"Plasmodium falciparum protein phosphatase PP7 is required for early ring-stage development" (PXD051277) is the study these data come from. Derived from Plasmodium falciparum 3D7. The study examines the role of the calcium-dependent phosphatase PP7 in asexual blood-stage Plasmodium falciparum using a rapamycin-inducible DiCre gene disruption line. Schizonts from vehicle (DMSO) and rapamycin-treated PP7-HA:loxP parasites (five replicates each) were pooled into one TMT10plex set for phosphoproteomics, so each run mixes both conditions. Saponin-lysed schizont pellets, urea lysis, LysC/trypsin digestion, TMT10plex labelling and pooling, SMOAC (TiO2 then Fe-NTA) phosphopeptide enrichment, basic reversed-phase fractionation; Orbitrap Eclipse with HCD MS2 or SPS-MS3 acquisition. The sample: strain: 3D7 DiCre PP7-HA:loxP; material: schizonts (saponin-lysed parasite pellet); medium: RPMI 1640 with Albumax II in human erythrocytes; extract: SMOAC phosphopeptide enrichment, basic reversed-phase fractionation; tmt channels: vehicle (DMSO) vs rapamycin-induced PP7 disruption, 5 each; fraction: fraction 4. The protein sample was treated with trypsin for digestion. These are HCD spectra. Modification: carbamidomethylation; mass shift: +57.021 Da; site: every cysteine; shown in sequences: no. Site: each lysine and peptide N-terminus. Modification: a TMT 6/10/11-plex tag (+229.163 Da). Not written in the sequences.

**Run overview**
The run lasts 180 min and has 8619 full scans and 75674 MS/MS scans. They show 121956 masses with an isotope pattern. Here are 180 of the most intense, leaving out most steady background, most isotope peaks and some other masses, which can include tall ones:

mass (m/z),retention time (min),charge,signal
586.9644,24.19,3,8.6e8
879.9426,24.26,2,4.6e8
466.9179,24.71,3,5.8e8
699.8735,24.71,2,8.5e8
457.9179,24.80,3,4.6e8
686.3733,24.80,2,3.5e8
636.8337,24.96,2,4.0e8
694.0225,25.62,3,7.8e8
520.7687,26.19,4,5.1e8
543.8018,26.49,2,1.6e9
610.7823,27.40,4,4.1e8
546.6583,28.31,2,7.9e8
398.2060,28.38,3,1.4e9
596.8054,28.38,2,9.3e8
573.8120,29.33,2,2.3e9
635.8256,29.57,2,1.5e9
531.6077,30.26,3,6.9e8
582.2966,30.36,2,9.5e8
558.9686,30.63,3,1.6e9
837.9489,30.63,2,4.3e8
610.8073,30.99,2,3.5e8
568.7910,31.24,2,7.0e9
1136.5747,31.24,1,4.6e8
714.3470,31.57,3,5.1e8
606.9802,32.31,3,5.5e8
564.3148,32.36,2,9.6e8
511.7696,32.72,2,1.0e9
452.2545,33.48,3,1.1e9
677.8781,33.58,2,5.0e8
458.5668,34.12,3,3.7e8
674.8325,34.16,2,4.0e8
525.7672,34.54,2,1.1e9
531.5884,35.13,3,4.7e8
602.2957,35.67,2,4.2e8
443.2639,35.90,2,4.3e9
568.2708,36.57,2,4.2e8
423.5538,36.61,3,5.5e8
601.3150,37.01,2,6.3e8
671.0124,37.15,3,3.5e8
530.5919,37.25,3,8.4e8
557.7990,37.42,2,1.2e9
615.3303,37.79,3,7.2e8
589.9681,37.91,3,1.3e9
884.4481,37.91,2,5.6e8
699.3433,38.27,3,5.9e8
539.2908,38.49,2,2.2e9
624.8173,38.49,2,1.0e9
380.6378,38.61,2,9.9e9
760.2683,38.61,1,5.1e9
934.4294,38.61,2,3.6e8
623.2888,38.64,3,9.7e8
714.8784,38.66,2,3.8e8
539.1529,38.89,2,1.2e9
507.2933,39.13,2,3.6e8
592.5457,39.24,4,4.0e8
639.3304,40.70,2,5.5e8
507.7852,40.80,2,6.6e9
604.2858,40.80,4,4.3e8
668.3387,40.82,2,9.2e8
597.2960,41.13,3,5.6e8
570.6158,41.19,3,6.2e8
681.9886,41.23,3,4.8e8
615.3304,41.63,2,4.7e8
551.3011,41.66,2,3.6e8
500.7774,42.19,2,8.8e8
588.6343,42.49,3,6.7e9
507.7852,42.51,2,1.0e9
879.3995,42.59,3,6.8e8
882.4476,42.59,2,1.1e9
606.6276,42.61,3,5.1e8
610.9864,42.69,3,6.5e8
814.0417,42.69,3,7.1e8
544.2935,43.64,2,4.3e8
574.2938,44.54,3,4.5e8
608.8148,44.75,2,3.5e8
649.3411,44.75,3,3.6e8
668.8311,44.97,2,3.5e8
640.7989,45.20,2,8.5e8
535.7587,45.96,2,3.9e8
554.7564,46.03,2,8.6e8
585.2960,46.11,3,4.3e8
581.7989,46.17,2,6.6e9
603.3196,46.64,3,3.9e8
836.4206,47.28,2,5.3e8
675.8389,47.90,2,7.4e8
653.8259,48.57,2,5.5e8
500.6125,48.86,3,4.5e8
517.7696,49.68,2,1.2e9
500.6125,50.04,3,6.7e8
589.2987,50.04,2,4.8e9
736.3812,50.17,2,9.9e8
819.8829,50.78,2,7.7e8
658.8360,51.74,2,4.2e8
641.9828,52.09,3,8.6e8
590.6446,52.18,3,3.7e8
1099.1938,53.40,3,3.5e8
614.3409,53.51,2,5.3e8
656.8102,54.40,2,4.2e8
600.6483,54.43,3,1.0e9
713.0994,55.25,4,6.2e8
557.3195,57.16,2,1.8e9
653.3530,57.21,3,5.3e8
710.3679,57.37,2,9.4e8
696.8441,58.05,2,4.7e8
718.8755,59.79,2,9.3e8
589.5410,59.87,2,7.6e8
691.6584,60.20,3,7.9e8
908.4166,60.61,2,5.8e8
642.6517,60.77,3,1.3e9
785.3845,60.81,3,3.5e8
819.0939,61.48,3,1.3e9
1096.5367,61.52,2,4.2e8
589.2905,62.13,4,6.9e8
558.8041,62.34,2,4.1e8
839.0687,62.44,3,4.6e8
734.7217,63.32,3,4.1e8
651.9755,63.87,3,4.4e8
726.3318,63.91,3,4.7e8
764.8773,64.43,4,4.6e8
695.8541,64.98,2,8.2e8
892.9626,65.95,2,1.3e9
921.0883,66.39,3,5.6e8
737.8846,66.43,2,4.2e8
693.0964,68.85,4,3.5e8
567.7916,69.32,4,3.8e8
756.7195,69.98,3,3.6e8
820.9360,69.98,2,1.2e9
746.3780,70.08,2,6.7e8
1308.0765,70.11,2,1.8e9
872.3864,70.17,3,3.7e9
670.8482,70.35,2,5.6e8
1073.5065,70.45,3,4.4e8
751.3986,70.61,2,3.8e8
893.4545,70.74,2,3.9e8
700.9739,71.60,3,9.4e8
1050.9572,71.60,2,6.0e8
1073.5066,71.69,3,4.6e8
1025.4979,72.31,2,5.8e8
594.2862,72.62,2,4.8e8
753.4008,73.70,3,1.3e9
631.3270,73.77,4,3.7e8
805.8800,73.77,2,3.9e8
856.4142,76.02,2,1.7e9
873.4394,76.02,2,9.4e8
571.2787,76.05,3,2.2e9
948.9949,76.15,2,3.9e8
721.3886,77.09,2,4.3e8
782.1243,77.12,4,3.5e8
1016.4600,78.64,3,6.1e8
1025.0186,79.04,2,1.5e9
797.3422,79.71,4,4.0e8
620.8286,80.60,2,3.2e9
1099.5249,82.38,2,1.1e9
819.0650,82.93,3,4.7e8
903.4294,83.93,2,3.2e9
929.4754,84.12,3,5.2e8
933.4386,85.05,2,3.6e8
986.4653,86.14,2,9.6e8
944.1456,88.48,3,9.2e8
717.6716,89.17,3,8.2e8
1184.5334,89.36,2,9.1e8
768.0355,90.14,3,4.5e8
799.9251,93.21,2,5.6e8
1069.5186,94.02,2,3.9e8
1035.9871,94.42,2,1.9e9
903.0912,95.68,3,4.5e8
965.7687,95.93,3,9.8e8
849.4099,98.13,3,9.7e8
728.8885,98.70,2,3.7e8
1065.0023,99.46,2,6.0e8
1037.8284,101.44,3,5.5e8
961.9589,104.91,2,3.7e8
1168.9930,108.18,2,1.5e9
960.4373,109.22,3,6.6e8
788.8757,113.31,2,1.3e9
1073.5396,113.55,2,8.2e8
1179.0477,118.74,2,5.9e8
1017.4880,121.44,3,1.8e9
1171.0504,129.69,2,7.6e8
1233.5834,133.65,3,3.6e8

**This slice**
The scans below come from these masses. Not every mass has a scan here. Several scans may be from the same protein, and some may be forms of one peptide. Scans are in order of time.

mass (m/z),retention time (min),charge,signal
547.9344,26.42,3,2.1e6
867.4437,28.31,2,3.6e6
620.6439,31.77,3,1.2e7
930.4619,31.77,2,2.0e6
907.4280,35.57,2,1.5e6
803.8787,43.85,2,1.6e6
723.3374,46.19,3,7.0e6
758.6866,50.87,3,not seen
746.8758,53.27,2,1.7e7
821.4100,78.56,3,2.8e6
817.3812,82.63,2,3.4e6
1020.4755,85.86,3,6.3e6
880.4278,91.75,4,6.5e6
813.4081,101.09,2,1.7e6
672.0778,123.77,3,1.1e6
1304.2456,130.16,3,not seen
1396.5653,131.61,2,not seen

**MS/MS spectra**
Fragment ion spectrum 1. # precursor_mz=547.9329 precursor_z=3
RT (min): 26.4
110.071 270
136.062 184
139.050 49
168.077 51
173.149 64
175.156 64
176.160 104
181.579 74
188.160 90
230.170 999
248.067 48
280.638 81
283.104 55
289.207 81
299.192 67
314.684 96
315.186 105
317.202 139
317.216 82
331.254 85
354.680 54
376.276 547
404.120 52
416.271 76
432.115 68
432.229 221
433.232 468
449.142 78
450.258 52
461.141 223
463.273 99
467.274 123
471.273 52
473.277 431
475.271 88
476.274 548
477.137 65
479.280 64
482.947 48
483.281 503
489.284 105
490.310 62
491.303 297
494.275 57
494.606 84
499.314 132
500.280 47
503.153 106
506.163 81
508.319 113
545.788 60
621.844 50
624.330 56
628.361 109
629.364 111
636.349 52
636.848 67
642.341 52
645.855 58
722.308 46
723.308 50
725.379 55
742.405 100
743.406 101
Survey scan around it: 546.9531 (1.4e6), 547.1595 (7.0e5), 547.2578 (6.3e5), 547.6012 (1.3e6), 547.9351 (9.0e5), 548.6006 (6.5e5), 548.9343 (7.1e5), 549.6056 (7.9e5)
ID: S(ph)M(ox)NQINHDK isolated at M+1
Confidence: very likely
Source protein: Pseudouridylate synthase, putative (PF3D7_0914000, Q8I312)
What each peak is:
| m/z | ion |
|---|---|
| 110.071 | imm(H) |
| 230.170 | intact tag |
| 314.684 | y3++ |
| 315.186 | y3++ M+1 |
| 376.276 | y1 |
| 491.303 | y2 |
| 628.361 | y3 |
| 629.364 | y3 M+1 |
| 722.308 | b4-CH4SO |
| 723.308 | b4-CH4SO M+1 |
| 725.379 | y4-NH3 |
| 742.405 | y4 |
| 743.406 | y4 M+1 |

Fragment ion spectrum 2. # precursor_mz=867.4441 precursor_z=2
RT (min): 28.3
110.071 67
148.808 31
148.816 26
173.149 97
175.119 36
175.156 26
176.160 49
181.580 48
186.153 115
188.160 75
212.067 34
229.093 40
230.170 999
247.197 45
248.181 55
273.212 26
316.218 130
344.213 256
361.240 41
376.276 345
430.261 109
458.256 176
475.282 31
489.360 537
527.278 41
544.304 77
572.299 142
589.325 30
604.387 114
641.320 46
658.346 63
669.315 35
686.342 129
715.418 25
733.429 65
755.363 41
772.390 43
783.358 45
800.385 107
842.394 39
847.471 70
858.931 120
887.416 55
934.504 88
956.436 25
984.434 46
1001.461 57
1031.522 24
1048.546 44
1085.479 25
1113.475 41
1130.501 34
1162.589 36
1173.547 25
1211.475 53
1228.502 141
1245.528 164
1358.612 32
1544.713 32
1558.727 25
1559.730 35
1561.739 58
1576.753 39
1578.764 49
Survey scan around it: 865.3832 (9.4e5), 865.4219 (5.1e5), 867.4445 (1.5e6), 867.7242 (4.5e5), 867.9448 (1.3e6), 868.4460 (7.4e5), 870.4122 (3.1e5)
ID: NNNNNSNEDLK
Confidence: near certain
Source protein: non-specific serine/threonine protein kinase (PF3D7_1121900, Q8IIE7)
What each peak is:
| m/z | ion |
|---|---|
| 229.093 | int. NN |
| 230.170 | intact tag |
| 316.218 | a1 |
| 344.213 | b1 |
| 376.276 | y1 |
| 430.261 | a2 |
| 458.256 | b2 |
| 489.360 | y2 |
| 544.304 | a3 |
| 572.299 | b3 |
| 604.387 | y3 |
| 658.346 | a4 |
| 669.315 | b4-NH3 |
| 686.342 | b4 |
| 715.418 | y4-H2O |
| 733.429 | y4 |
| 772.390 | a5 |
| 783.358 | b5-NH3 |
| 800.385 | b5 |
| 847.471 | y5 |
| 858.931 | prec-NH3++ |
| 887.416 | b6 |
| 934.504 | y6 |
| 984.434 | b7-NH3 |
| 1001.461 | b7 |
| 1031.522 | y7-NH3 |
| 1048.546 | y7 |
| 1113.475 | b8-NH3 |
| 1130.501 | b8 |
| 1162.589 | y8 |
| 1228.502 | b9-NH3 |
| 1245.528 | b9 |
| 1358.612 | b10 |

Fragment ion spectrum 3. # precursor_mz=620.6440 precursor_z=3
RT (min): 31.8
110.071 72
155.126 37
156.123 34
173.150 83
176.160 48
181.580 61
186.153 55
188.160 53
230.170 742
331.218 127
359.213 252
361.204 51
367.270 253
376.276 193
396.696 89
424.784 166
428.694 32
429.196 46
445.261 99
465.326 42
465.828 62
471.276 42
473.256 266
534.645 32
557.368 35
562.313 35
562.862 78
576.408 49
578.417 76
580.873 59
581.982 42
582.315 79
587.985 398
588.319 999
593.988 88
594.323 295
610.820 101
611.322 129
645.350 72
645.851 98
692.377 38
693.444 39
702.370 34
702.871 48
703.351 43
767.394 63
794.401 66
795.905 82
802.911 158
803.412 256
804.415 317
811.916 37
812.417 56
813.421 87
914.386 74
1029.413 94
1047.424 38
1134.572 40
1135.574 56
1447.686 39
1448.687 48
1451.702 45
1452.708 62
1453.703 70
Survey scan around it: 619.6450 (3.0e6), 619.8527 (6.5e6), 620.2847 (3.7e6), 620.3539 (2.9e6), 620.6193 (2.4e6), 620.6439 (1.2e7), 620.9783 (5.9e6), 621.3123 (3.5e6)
ID: ENPS(ph)CDDKK
Confidence: near certain
Source protein: Pseudouridylate synthase, putative (PF3D7_0914000, Q8I312)
What each peak is:
| m/z | ion |
|---|---|
| 230.170 | intact tag |
| 331.218 | a1 |
| 359.213 | b1 |
| 367.270 | y2++ |
| 376.276 | y1 |
| 424.784 | y3++ |
| 445.261 | a2 |
| 473.256 | b2 |
| 562.313 | y5++ |
| 587.985 | prec-H3PO4+++ |
| 588.319 | int. DDK |
| 645.350 | y7-H3PO4++ |
| 645.851 | y7-H3PO4++ M+1 |
| 702.370 | y8-H3PO4++ |
| 702.871 | y8-H3PO4++ M+1 |
| 914.386 | b6-H3PO4 |
| 1029.413 | b7-H3PO4 |

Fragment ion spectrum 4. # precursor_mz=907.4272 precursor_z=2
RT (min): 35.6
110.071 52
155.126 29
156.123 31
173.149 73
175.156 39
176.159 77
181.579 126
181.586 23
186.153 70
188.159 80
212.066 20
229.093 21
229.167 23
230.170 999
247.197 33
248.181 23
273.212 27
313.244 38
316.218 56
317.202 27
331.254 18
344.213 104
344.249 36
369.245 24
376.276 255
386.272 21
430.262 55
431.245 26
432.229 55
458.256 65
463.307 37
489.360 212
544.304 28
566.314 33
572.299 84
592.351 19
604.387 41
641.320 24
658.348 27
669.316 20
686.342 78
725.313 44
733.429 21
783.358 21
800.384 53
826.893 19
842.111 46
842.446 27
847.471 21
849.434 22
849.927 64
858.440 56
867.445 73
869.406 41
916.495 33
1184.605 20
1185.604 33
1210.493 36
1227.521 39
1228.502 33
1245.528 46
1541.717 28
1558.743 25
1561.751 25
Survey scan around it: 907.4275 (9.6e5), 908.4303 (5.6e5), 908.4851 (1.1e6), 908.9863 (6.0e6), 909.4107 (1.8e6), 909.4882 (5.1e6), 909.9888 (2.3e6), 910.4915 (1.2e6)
Compared with scan 2, this peptide measures about 79.97 Da heavier. Recurring here: that scan's b3, b4, b5, y1, y2, y3, y4 and y5.
ID: NNNNNS(ph)NEDLK
Confidence: near certain
Source protein: non-specific serine/threonine protein kinase (PF3D7_1121900, Q8IIE7)
What each peak is:
| m/z | ion |
|---|---|
| 230.170 | intact tag |
| 316.218 | a1 |
| 344.213 | b1 |
| 376.276 | y1 |
| 430.262 | a2 |
| 458.256 | b2 |
| 489.360 | y2 |
| 544.304 | a3 |
| 572.299 | b3 |
| 604.387 | y3 |
| 658.348 | a4 |
| 669.316 | b4-NH3 |
| 686.342 | b4 |
| 733.429 | y4 |
| 783.358 | b5-NH3 |
| 800.384 | b5 |
| 847.471 | y5 |
| 858.440 | prec-H3PO4++ |
| 869.406 | b6-H3PO4 |
| 916.495 | y6-H3PO4 |
| 1227.521 | b9-H3PO4 |

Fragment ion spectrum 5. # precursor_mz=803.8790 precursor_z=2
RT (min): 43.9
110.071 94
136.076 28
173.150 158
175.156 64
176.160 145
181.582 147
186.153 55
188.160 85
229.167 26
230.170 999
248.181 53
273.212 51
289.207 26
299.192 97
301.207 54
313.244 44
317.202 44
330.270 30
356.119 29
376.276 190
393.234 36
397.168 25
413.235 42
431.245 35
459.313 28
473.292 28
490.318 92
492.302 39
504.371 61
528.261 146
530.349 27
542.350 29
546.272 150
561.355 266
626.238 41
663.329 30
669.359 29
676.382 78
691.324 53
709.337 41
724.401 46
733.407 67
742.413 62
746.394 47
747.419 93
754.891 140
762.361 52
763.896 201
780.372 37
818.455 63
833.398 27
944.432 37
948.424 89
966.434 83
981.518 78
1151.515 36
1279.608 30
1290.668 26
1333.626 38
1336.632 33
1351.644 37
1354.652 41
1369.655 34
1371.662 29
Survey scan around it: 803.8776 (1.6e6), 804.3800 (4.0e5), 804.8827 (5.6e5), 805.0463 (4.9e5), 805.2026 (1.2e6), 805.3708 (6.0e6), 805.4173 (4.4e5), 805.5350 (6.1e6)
ID: S(ph)NDYAADANK
Confidence: near certain
Source protein: non-specific serine/threonine protein kinase (PF3D7_1121900, Q8IIE7)
What each peak is:
| m/z | ion |
|---|---|
| 136.076 | imm(Y) |
| 230.170 | intact tag |
| 376.276 | y1 |
| 397.168 | b1 |
| 413.235 | b2-H3PO4 |
| 473.292 | y2-NH3 |
| 490.318 | y2 |
| 528.261 | b3-H3PO4 |
| 561.355 | y3 |
| 626.238 | b3 |
| 676.382 | y4 |
| 691.324 | b4-H3PO4 |
| 747.419 | y5 |
| 754.891 | prec-H3PO4++ |
| 762.361 | b5-H3PO4 |
| 818.455 | y6 |
| 833.398 | b6-H3PO4 |
| 948.424 | b7-H3PO4 |
| 981.518 | y7 |

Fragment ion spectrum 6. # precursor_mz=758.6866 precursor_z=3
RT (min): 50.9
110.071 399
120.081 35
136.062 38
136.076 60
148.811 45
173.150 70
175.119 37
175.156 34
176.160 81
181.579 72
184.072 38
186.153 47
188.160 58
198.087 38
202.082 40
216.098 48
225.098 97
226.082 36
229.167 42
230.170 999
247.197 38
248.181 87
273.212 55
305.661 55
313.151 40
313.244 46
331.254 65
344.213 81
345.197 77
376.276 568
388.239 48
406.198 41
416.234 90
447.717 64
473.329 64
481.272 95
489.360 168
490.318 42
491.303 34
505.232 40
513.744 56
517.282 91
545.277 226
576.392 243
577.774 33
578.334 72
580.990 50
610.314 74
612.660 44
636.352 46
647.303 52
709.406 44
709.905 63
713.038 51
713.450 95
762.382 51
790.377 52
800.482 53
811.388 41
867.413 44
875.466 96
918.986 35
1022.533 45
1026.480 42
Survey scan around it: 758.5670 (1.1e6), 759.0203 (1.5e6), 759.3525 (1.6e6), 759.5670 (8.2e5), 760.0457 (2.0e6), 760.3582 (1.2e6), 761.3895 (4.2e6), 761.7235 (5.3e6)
ID: NHESNTNQFLS(ph)DSDK
Confidence: very likely
Source protein: MI domain-containing protein (PF3D7_1411500, Q8ILY0)
What each peak is:
| m/z | ion |
|---|---|
| 110.071 | imm(H) |
| 120.081 | imm(F) |
| 230.170 | intact tag |
| 305.661 | b3++ |
| 344.213 | b1 |
| 376.276 | y1 |
| 406.198 | b5++ |
| 447.717 | b6-H2O++ |
| 481.272 | b2 |
| 491.303 | y2 |
| 505.232 | b7-NH3++ |
| 513.744 | b7++ |
| 577.774 | b8++ |
| 578.334 | y3 |
| 610.314 | b3 |
| 762.382 | y5-H3PO4 |
| 811.388 | b5 |
| 875.466 | y6-H3PO4 |
| 1022.533 | y7-H3PO4 |
| 1026.480 | b7 |

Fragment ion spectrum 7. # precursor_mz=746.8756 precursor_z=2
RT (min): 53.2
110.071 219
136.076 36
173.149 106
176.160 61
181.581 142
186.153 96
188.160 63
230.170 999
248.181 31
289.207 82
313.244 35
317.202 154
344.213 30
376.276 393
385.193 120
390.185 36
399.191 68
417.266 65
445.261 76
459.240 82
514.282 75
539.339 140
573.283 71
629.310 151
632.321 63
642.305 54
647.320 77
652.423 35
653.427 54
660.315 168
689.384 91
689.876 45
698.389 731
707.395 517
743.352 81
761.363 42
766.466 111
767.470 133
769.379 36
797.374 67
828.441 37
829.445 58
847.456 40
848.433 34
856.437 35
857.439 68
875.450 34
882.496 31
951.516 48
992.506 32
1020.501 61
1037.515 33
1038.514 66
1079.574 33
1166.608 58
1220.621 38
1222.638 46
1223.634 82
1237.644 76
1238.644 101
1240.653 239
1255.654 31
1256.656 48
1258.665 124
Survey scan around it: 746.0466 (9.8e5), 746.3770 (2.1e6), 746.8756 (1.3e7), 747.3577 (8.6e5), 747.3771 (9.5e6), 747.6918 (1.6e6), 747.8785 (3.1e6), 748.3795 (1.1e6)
ID: SQS(ph)DNLYK
Confidence: near certain
Source protein: Uncharacterized protein (PF3D7_1318300, Q8IED3)
What each peak is:
| m/z | ion |
|---|---|
| 136.076 | imm(Y) |
| 230.170 | intact tag |
| 289.207 | a1 |
| 317.202 | b1 |
| 376.276 | y1 |
| 417.266 | a2 |
| 445.261 | b2 |
| 514.282 | b3-H3PO4 |
| 539.339 | y2 |
| 629.310 | b4-H3PO4 |
| 652.423 | y3 |
| 743.352 | b5-H3PO4 |
| 766.466 | y4 |
| 856.437 | b6-H3PO4 |

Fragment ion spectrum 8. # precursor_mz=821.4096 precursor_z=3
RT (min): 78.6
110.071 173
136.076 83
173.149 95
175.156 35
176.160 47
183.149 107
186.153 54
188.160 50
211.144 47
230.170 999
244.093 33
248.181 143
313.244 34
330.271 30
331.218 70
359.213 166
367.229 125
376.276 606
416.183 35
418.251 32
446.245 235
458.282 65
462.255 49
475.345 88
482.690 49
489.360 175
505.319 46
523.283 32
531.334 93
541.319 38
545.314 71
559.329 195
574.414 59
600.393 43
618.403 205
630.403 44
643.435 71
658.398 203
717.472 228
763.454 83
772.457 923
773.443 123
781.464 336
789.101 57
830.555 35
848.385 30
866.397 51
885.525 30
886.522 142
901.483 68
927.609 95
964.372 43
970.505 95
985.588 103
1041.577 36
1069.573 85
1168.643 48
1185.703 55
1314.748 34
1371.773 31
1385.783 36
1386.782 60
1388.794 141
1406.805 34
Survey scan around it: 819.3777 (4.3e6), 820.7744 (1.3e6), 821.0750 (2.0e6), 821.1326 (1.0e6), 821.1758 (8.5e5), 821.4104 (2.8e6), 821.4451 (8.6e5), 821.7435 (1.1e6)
ID: HSS(ph)DNNINNDNPIVEIK isolated at M+1
Confidence: likely
Not ruled out: HS(ph)SDNNINNDNPIVEIK isolated at M+1 - long shot
Localization is not certain.
Source protein: MI domain-containing protein (PF3D7_1411500, Q8ILY0)
What each peak is for the leading candidate:
| m/z | ion |
|---|---|
| 110.071 | imm(H) |
| 230.170 | intact tag |
| 367.229 | b1 |
| 376.276 | y1 |
| 482.690 | b6++ |
| 489.360 | y2 |
| 523.283 | b3-H3PO4 |
| 600.393 | y3-H2O |
| 618.403 | y3 |
| 717.472 | y4 |
| 830.555 | y5 |
| 866.397 | b6-H3PO4 |
| 927.609 | y6 |
| 964.372 | b6 |

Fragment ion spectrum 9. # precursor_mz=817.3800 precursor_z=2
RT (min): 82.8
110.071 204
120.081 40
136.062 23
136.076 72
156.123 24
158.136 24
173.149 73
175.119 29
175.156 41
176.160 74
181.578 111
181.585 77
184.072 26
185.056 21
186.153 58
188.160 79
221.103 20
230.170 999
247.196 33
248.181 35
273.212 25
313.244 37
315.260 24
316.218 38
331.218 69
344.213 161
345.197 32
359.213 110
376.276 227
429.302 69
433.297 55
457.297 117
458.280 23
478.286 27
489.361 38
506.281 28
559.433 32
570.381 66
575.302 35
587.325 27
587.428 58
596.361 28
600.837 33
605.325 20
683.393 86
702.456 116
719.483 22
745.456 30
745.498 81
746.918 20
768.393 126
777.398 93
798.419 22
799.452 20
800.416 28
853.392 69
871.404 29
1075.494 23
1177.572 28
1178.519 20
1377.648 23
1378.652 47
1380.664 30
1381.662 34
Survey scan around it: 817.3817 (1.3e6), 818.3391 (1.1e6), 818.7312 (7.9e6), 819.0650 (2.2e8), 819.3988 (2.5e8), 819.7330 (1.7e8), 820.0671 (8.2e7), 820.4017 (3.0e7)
ID: EFS(ph)YDSYGK
Confidence: near certain
Source protein: ATPase AAA-type core domain-containing protein (PF3D7_1462900, Q8IKK6)
What each peak is:
| m/z | ion |
|---|---|
| 120.081 | imm(F) |
| 136.076 | imm(Y) |
| 230.170 | intact tag |
| 331.218 | a1 |
| 359.213 | b1 |
| 376.276 | y1 |
| 433.297 | y2 |
| 478.286 | a2 |
| 506.281 | b2 |
| 575.302 | b3-H3PO4 |
| 596.361 | y3 |
| 683.393 | y4 |
| 768.393 | prec-H3PO4++ |
| 798.419 | y5 |
| 853.392 | b5-H3PO4 |
| 1177.572 | y8-H3PO4 |

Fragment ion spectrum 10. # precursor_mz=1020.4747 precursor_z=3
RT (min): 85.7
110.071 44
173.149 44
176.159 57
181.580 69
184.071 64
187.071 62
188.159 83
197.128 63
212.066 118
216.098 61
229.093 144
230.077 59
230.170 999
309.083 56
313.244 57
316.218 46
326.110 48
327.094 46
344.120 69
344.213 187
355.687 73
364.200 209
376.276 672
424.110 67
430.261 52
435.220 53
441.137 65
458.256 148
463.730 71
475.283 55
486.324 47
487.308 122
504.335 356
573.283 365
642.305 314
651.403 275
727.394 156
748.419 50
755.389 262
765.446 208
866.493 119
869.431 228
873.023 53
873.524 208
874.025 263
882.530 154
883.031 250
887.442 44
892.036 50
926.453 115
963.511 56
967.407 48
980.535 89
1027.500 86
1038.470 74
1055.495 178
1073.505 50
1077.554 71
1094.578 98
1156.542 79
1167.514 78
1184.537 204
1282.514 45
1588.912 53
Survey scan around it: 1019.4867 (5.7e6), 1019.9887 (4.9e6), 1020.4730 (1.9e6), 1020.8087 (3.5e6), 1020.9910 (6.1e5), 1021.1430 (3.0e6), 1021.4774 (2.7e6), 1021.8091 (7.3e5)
ID: NNDS(ph)LNGEEINNNDLNNTNFQK
Confidence: near certain
Source protein: non-specific serine/threonine protein kinase (PF3D7_1121900, Q8IIE7)
What each peak is:
| m/z | ion |
|---|---|
| 187.071 | int. GE |
| 216.098 | int. NT |
| 229.093 | int. NN |
| 230.077 | int. ND |
| 230.170 | intact tag |
| 316.218 | a1 |
| 344.120 | int. NND |
| 344.213 | b1 |
| 376.276 | y1 |
| 430.261 | a2 |
| 458.256 | b2 |
| 486.324 | y2-H2O |
| 487.308 | y2-NH3 |
| 504.335 | y2 |
| 573.283 | b3 |
| 642.305 | b4-H3PO4 |
| 651.403 | y3 |
| 748.419 | y4-NH3 |
| 755.389 | b5-H3PO4 |
| 765.446 | y4 |
| 866.493 | y5 |
| 869.431 | b6-H3PO4 |
| 926.453 | b7-H3PO4 |
| 963.511 | y6-NH3 |
| 967.407 | b6 |
| 980.535 | y6 |
| 1055.495 | b8-H3PO4 |
| 1077.554 | y7-NH3 |
| 1094.578 | y7 |
| 1184.537 | b9-H3PO4 |
| 1282.514 | b9 |

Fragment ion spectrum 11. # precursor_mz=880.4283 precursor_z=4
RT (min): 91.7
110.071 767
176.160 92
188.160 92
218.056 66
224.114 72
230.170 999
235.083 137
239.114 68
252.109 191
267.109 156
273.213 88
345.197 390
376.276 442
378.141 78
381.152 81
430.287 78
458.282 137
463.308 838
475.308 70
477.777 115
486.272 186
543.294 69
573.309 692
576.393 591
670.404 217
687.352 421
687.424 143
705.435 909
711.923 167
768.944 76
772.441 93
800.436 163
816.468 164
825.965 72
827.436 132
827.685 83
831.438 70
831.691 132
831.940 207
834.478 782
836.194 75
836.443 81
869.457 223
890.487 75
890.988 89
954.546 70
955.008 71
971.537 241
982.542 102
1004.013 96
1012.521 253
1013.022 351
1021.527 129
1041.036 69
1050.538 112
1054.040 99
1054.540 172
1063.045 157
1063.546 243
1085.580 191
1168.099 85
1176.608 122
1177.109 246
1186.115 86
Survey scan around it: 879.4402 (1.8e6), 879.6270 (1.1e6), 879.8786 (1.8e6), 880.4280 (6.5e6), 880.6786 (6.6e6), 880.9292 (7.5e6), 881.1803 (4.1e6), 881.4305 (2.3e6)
ID: DLDNIS(ph)IKTNNEEDT(ph)INHEELSK
Confidence: likely
Not ruled out: DLDNIS(ph)IKT(ph)NNEEDTINHEELSK - long shot
Localization is not certain.
Source protein: non-specific serine/threonine protein kinase (PF3D7_1121900, Q8IIE7)
What each peak is for the leading candidate:
| m/z | ion |
|---|---|
| 110.071 | imm(H) |
| 224.114 | int. NH-CO |
| 230.170 | intact tag |
| 239.114 | int. HE-CO |
| 252.109 | int. NH |
| 267.109 | int. HE |
| 345.197 | b1 |
| 376.276 | y1 |
| 381.152 | int. NHE |
| 430.287 | a2 |
| 458.282 | b2 |
| 463.308 | y2 |
| 486.272 | y6++ |
| 543.294 | y7++ |
| 573.309 | b3 |
| 576.393 | y3 |
| 670.404 | b8-H3PO4++ |
| 687.352 | b4 |
| 687.424 | y4-H2O |
| 705.435 | y4 |
| 772.441 | a5 |
| 800.436 | b5 |
| 816.468 | y5-H2O |
| 834.478 | y5 |
| 869.457 | b6-H3PO4 |
| 971.537 | y6 |
| 982.542 | b7-H3PO4 |
| 1021.527 | b14-H3PO4++ |
| 1085.580 | y7 |

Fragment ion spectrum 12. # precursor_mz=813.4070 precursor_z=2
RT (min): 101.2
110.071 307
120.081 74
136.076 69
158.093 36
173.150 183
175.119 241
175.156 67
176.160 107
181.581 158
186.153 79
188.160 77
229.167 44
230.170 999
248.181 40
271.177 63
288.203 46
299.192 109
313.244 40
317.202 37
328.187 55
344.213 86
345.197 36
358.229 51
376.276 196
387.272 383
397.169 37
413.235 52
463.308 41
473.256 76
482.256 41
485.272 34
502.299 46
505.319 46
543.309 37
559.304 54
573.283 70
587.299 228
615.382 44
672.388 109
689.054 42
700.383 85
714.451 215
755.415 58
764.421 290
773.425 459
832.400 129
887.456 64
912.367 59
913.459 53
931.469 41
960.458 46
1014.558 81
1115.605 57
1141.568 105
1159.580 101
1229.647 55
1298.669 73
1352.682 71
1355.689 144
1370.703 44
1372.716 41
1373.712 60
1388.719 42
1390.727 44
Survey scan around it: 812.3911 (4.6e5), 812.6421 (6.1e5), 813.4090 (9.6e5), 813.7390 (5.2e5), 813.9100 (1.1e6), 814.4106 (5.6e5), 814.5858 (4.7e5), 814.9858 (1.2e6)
ID: S(ph)NTGQDVIDVLR
Confidence: near certain
Source protein: ATPase AAA-type core domain-containing protein (PF3D7_1462900, Q8IKK6)
What each peak is:
| m/z | ion |
|---|---|
| 158.093 | y1-NH3 |
| 175.119 | y1 |
| 230.170 | intact tag |
| 271.177 | y2-NH3 |
| 288.203 | y2 |
| 328.187 | int. DVI |
| 387.272 | y3 |
| 397.169 | b1 |
| 413.235 | b2-H3PO4 |
| 485.272 | y4-NH3 |
| 502.299 | y4 |
| 615.382 | y5 |
| 714.451 | y6 |
| 764.421 | prec-H3PO4++ |
| 912.367 | b6 |
| 913.459 | b7-H3PO4 |
| 1014.558 | y9 |
| 1115.605 | y10 |
| 1141.568 | b9-H3PO4 |
| 1229.647 | y11 |

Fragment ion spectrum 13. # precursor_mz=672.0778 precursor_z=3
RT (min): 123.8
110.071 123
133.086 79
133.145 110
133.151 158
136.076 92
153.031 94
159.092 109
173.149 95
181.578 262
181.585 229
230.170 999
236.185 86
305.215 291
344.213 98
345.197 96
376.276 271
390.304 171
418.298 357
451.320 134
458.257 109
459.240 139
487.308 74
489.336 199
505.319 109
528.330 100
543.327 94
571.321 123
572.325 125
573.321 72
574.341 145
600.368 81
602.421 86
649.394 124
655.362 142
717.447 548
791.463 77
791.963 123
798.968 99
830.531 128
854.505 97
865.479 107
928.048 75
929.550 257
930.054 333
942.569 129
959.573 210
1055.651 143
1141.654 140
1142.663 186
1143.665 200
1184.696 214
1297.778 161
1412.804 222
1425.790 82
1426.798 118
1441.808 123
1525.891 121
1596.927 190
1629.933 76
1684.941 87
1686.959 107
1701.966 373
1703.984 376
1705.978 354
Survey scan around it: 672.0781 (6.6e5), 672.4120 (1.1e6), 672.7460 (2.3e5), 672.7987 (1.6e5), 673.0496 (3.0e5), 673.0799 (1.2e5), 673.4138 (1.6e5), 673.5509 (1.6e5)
ID: GSLPKENINNLK
Confidence: long shot
Source protein: Uncharacterized protein (PF3D7_1318300, Q8IED3), if the peptide is right
What each peak is:
| m/z | ion |
|---|---|
| 230.170 | intact tag |
| 376.276 | y1 |
| 487.308 | b3 |
| 649.394 | b8++ |
| 717.447 | y4 |
| 830.531 | y5 |
| 1184.696 | b7 |
| 1297.778 | b8 |
| 1525.891 | b10 |

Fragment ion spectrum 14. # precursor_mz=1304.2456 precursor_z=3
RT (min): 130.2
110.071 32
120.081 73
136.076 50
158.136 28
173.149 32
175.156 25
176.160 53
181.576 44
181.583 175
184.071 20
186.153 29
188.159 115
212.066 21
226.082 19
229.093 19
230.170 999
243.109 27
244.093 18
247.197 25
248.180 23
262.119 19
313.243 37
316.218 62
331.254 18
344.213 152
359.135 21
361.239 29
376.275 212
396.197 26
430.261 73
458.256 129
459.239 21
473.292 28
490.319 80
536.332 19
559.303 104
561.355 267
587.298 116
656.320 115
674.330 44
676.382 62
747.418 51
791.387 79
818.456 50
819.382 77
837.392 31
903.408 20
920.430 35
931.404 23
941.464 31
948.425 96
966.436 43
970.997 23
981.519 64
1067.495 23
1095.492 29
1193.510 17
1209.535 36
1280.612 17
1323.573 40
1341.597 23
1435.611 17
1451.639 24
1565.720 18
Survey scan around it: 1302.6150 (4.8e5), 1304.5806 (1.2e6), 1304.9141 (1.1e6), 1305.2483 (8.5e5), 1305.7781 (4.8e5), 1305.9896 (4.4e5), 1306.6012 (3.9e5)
ID: NNESYEFNNQILS(ph)S(ph)FKS(ph)NDYAADANK
Confidence: long shot
Source protein: non-specific serine/threonine protein kinase (PF3D7_1121900, Q8IIE7), if the peptide is right
What each peak is:
| m/z | ion |
|---|---|
| 120.081 | imm(F) |
| 136.076 | imm(Y) |
| 226.082 | int. NE-H2O |
| 229.093 | int. NN |
| 230.170 | intact tag |
| 243.109 | int. NQ |
| 244.093 | int. NE |
| 262.119 | int. FN |
| 316.218 | a1 |
| 344.213 | b1 |
| 376.275 | y1 |
| 430.261 | a2 |
| 458.256 | b2 |
| 473.292 | y2-NH3 |
| 490.319 | y2 |
| 559.303 | a3 |
| 561.355 | y3 |
| 587.298 | b3 |
| 656.320 | b4-H2O |
| 674.330 | b4 |
| 676.382 | y4 |
| 747.418 | y5 |
| 818.456 | y6 |
| 819.382 | b5-H2O |
| 837.392 | b5 |
| 941.464 | y12++ |
| 948.425 | b6-H2O |
| 966.436 | b6 |
| 981.519 | y7 |
| 1095.492 | b7-H2O |
| 1209.535 | b8-H2O |
| 1323.573 | b9-H2O |
| 1341.597 | b9 |
| 1451.639 | b10-H2O |
| 1565.720 | b11-NH3 |

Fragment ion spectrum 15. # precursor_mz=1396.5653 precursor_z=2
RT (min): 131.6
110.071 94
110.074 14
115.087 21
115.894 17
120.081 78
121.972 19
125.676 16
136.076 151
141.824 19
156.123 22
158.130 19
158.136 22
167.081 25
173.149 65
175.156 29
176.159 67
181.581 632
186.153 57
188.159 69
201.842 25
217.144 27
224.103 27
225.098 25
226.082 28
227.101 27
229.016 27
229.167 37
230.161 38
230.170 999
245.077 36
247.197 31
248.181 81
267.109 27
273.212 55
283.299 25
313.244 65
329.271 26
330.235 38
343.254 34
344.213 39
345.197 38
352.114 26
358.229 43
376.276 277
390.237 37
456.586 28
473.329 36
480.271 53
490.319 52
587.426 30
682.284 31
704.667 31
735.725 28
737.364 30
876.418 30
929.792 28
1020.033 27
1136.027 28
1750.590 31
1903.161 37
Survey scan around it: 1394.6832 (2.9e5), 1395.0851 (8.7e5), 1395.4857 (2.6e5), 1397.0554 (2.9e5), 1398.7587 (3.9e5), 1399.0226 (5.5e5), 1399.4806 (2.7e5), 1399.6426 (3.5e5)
ID: no peptide assigned

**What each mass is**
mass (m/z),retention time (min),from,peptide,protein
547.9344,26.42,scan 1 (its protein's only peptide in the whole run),S(ph)M(ox)NQINHDK isolated at M+1,"Pseudouridylate synthase, putative (Q8I312) (rests on one peptide)"
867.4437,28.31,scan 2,NNNNNSNEDLK,non-specific serine/threonine protein kinase (Q8IIE7)
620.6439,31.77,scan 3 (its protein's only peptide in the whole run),ENPS(ph)CDDKK,"Pseudouridylate synthase, putative (Q8I312) (rests on one peptide)"
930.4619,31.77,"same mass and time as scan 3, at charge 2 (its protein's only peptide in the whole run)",ENPS(ph)CDDKK,"Pseudouridylate synthase, putative (Q8I312) (rests on one peptide)"
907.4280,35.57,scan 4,NNNNNS(ph)NEDLK,non-specific serine/threonine protein kinase (Q8IIE7)
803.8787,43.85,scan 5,S(ph)NDYAADANK,non-specific serine/threonine protein kinase (Q8IIE7)
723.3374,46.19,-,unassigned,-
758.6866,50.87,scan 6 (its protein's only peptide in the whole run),NHESNTNQFLS(ph)DSDK,MI domain-containing protein (Q8ILY0) (rests on one peptide)
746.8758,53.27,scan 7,SQS(ph)DNLYK,Uncharacterized protein (Q8IED3)
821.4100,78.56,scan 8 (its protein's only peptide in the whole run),HSS(ph)DNNINNDNPIVEIK isolated at M+1 (site uncertain),MI domain-containing protein (Q8ILY0) (rests on one peptide)
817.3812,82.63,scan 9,EFS(ph)YDSYGK,ATPase AAA-type core domain-containing protein (Q8IKK6)
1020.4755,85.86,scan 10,NNDS(ph)LNGEEINNNDLNNTNFQK,non-specific serine/threonine protein kinase (Q8IIE7)
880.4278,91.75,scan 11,DLDNIS(ph)IKTNNEEDT(ph)INHEELSK (site uncertain),non-specific serine/threonine protein kinase (Q8IIE7)
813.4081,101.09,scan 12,S(ph)NTGQDVIDVLR,ATPase AAA-type core domain-containing protein (Q8IKK6)
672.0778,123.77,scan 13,GSLPKENINNLK (only a guess),"Uncharacterized protein (Q8IED3), if the peptide is right"
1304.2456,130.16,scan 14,NNESYEFNNQILS(ph)S(ph)FKS(ph)NDYAADANK (only a guess),"non-specific serine/threonine protein kinase (Q8IIE7), if the peptide is right"
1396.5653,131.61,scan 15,unassigned,-

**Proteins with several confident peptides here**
- Scans 1 and 3: 2 peptides of Pseudouridylate synthase, putative (PF3D7_0914000, Q8I312). These scans cover residues 297-305 and 407-415 of its 955 residues.
- Scans 2, 4, 5, 10 and 11: 4 peptides of non-specific serine/threonine protein kinase (PF3D7_1121900, Q8IIE7). These scans cover residues 186-208, 214-224, 231-252 and 288-297 of its 525 residues. Scan 14 may belong here too.
- Scans 6 and 8: 2 peptides of MI domain-containing protein (PF3D7_1411500, Q8ILY0). These scans cover residues 61-75 and 305-321 of its 947 residues.
- Scans 9 and 12: 2 peptides of ATPase AAA-type core domain-containing protein (PF3D7_1462900, Q8IKK6). These scans cover residues 115-126 and 646-654 of its 807 residues.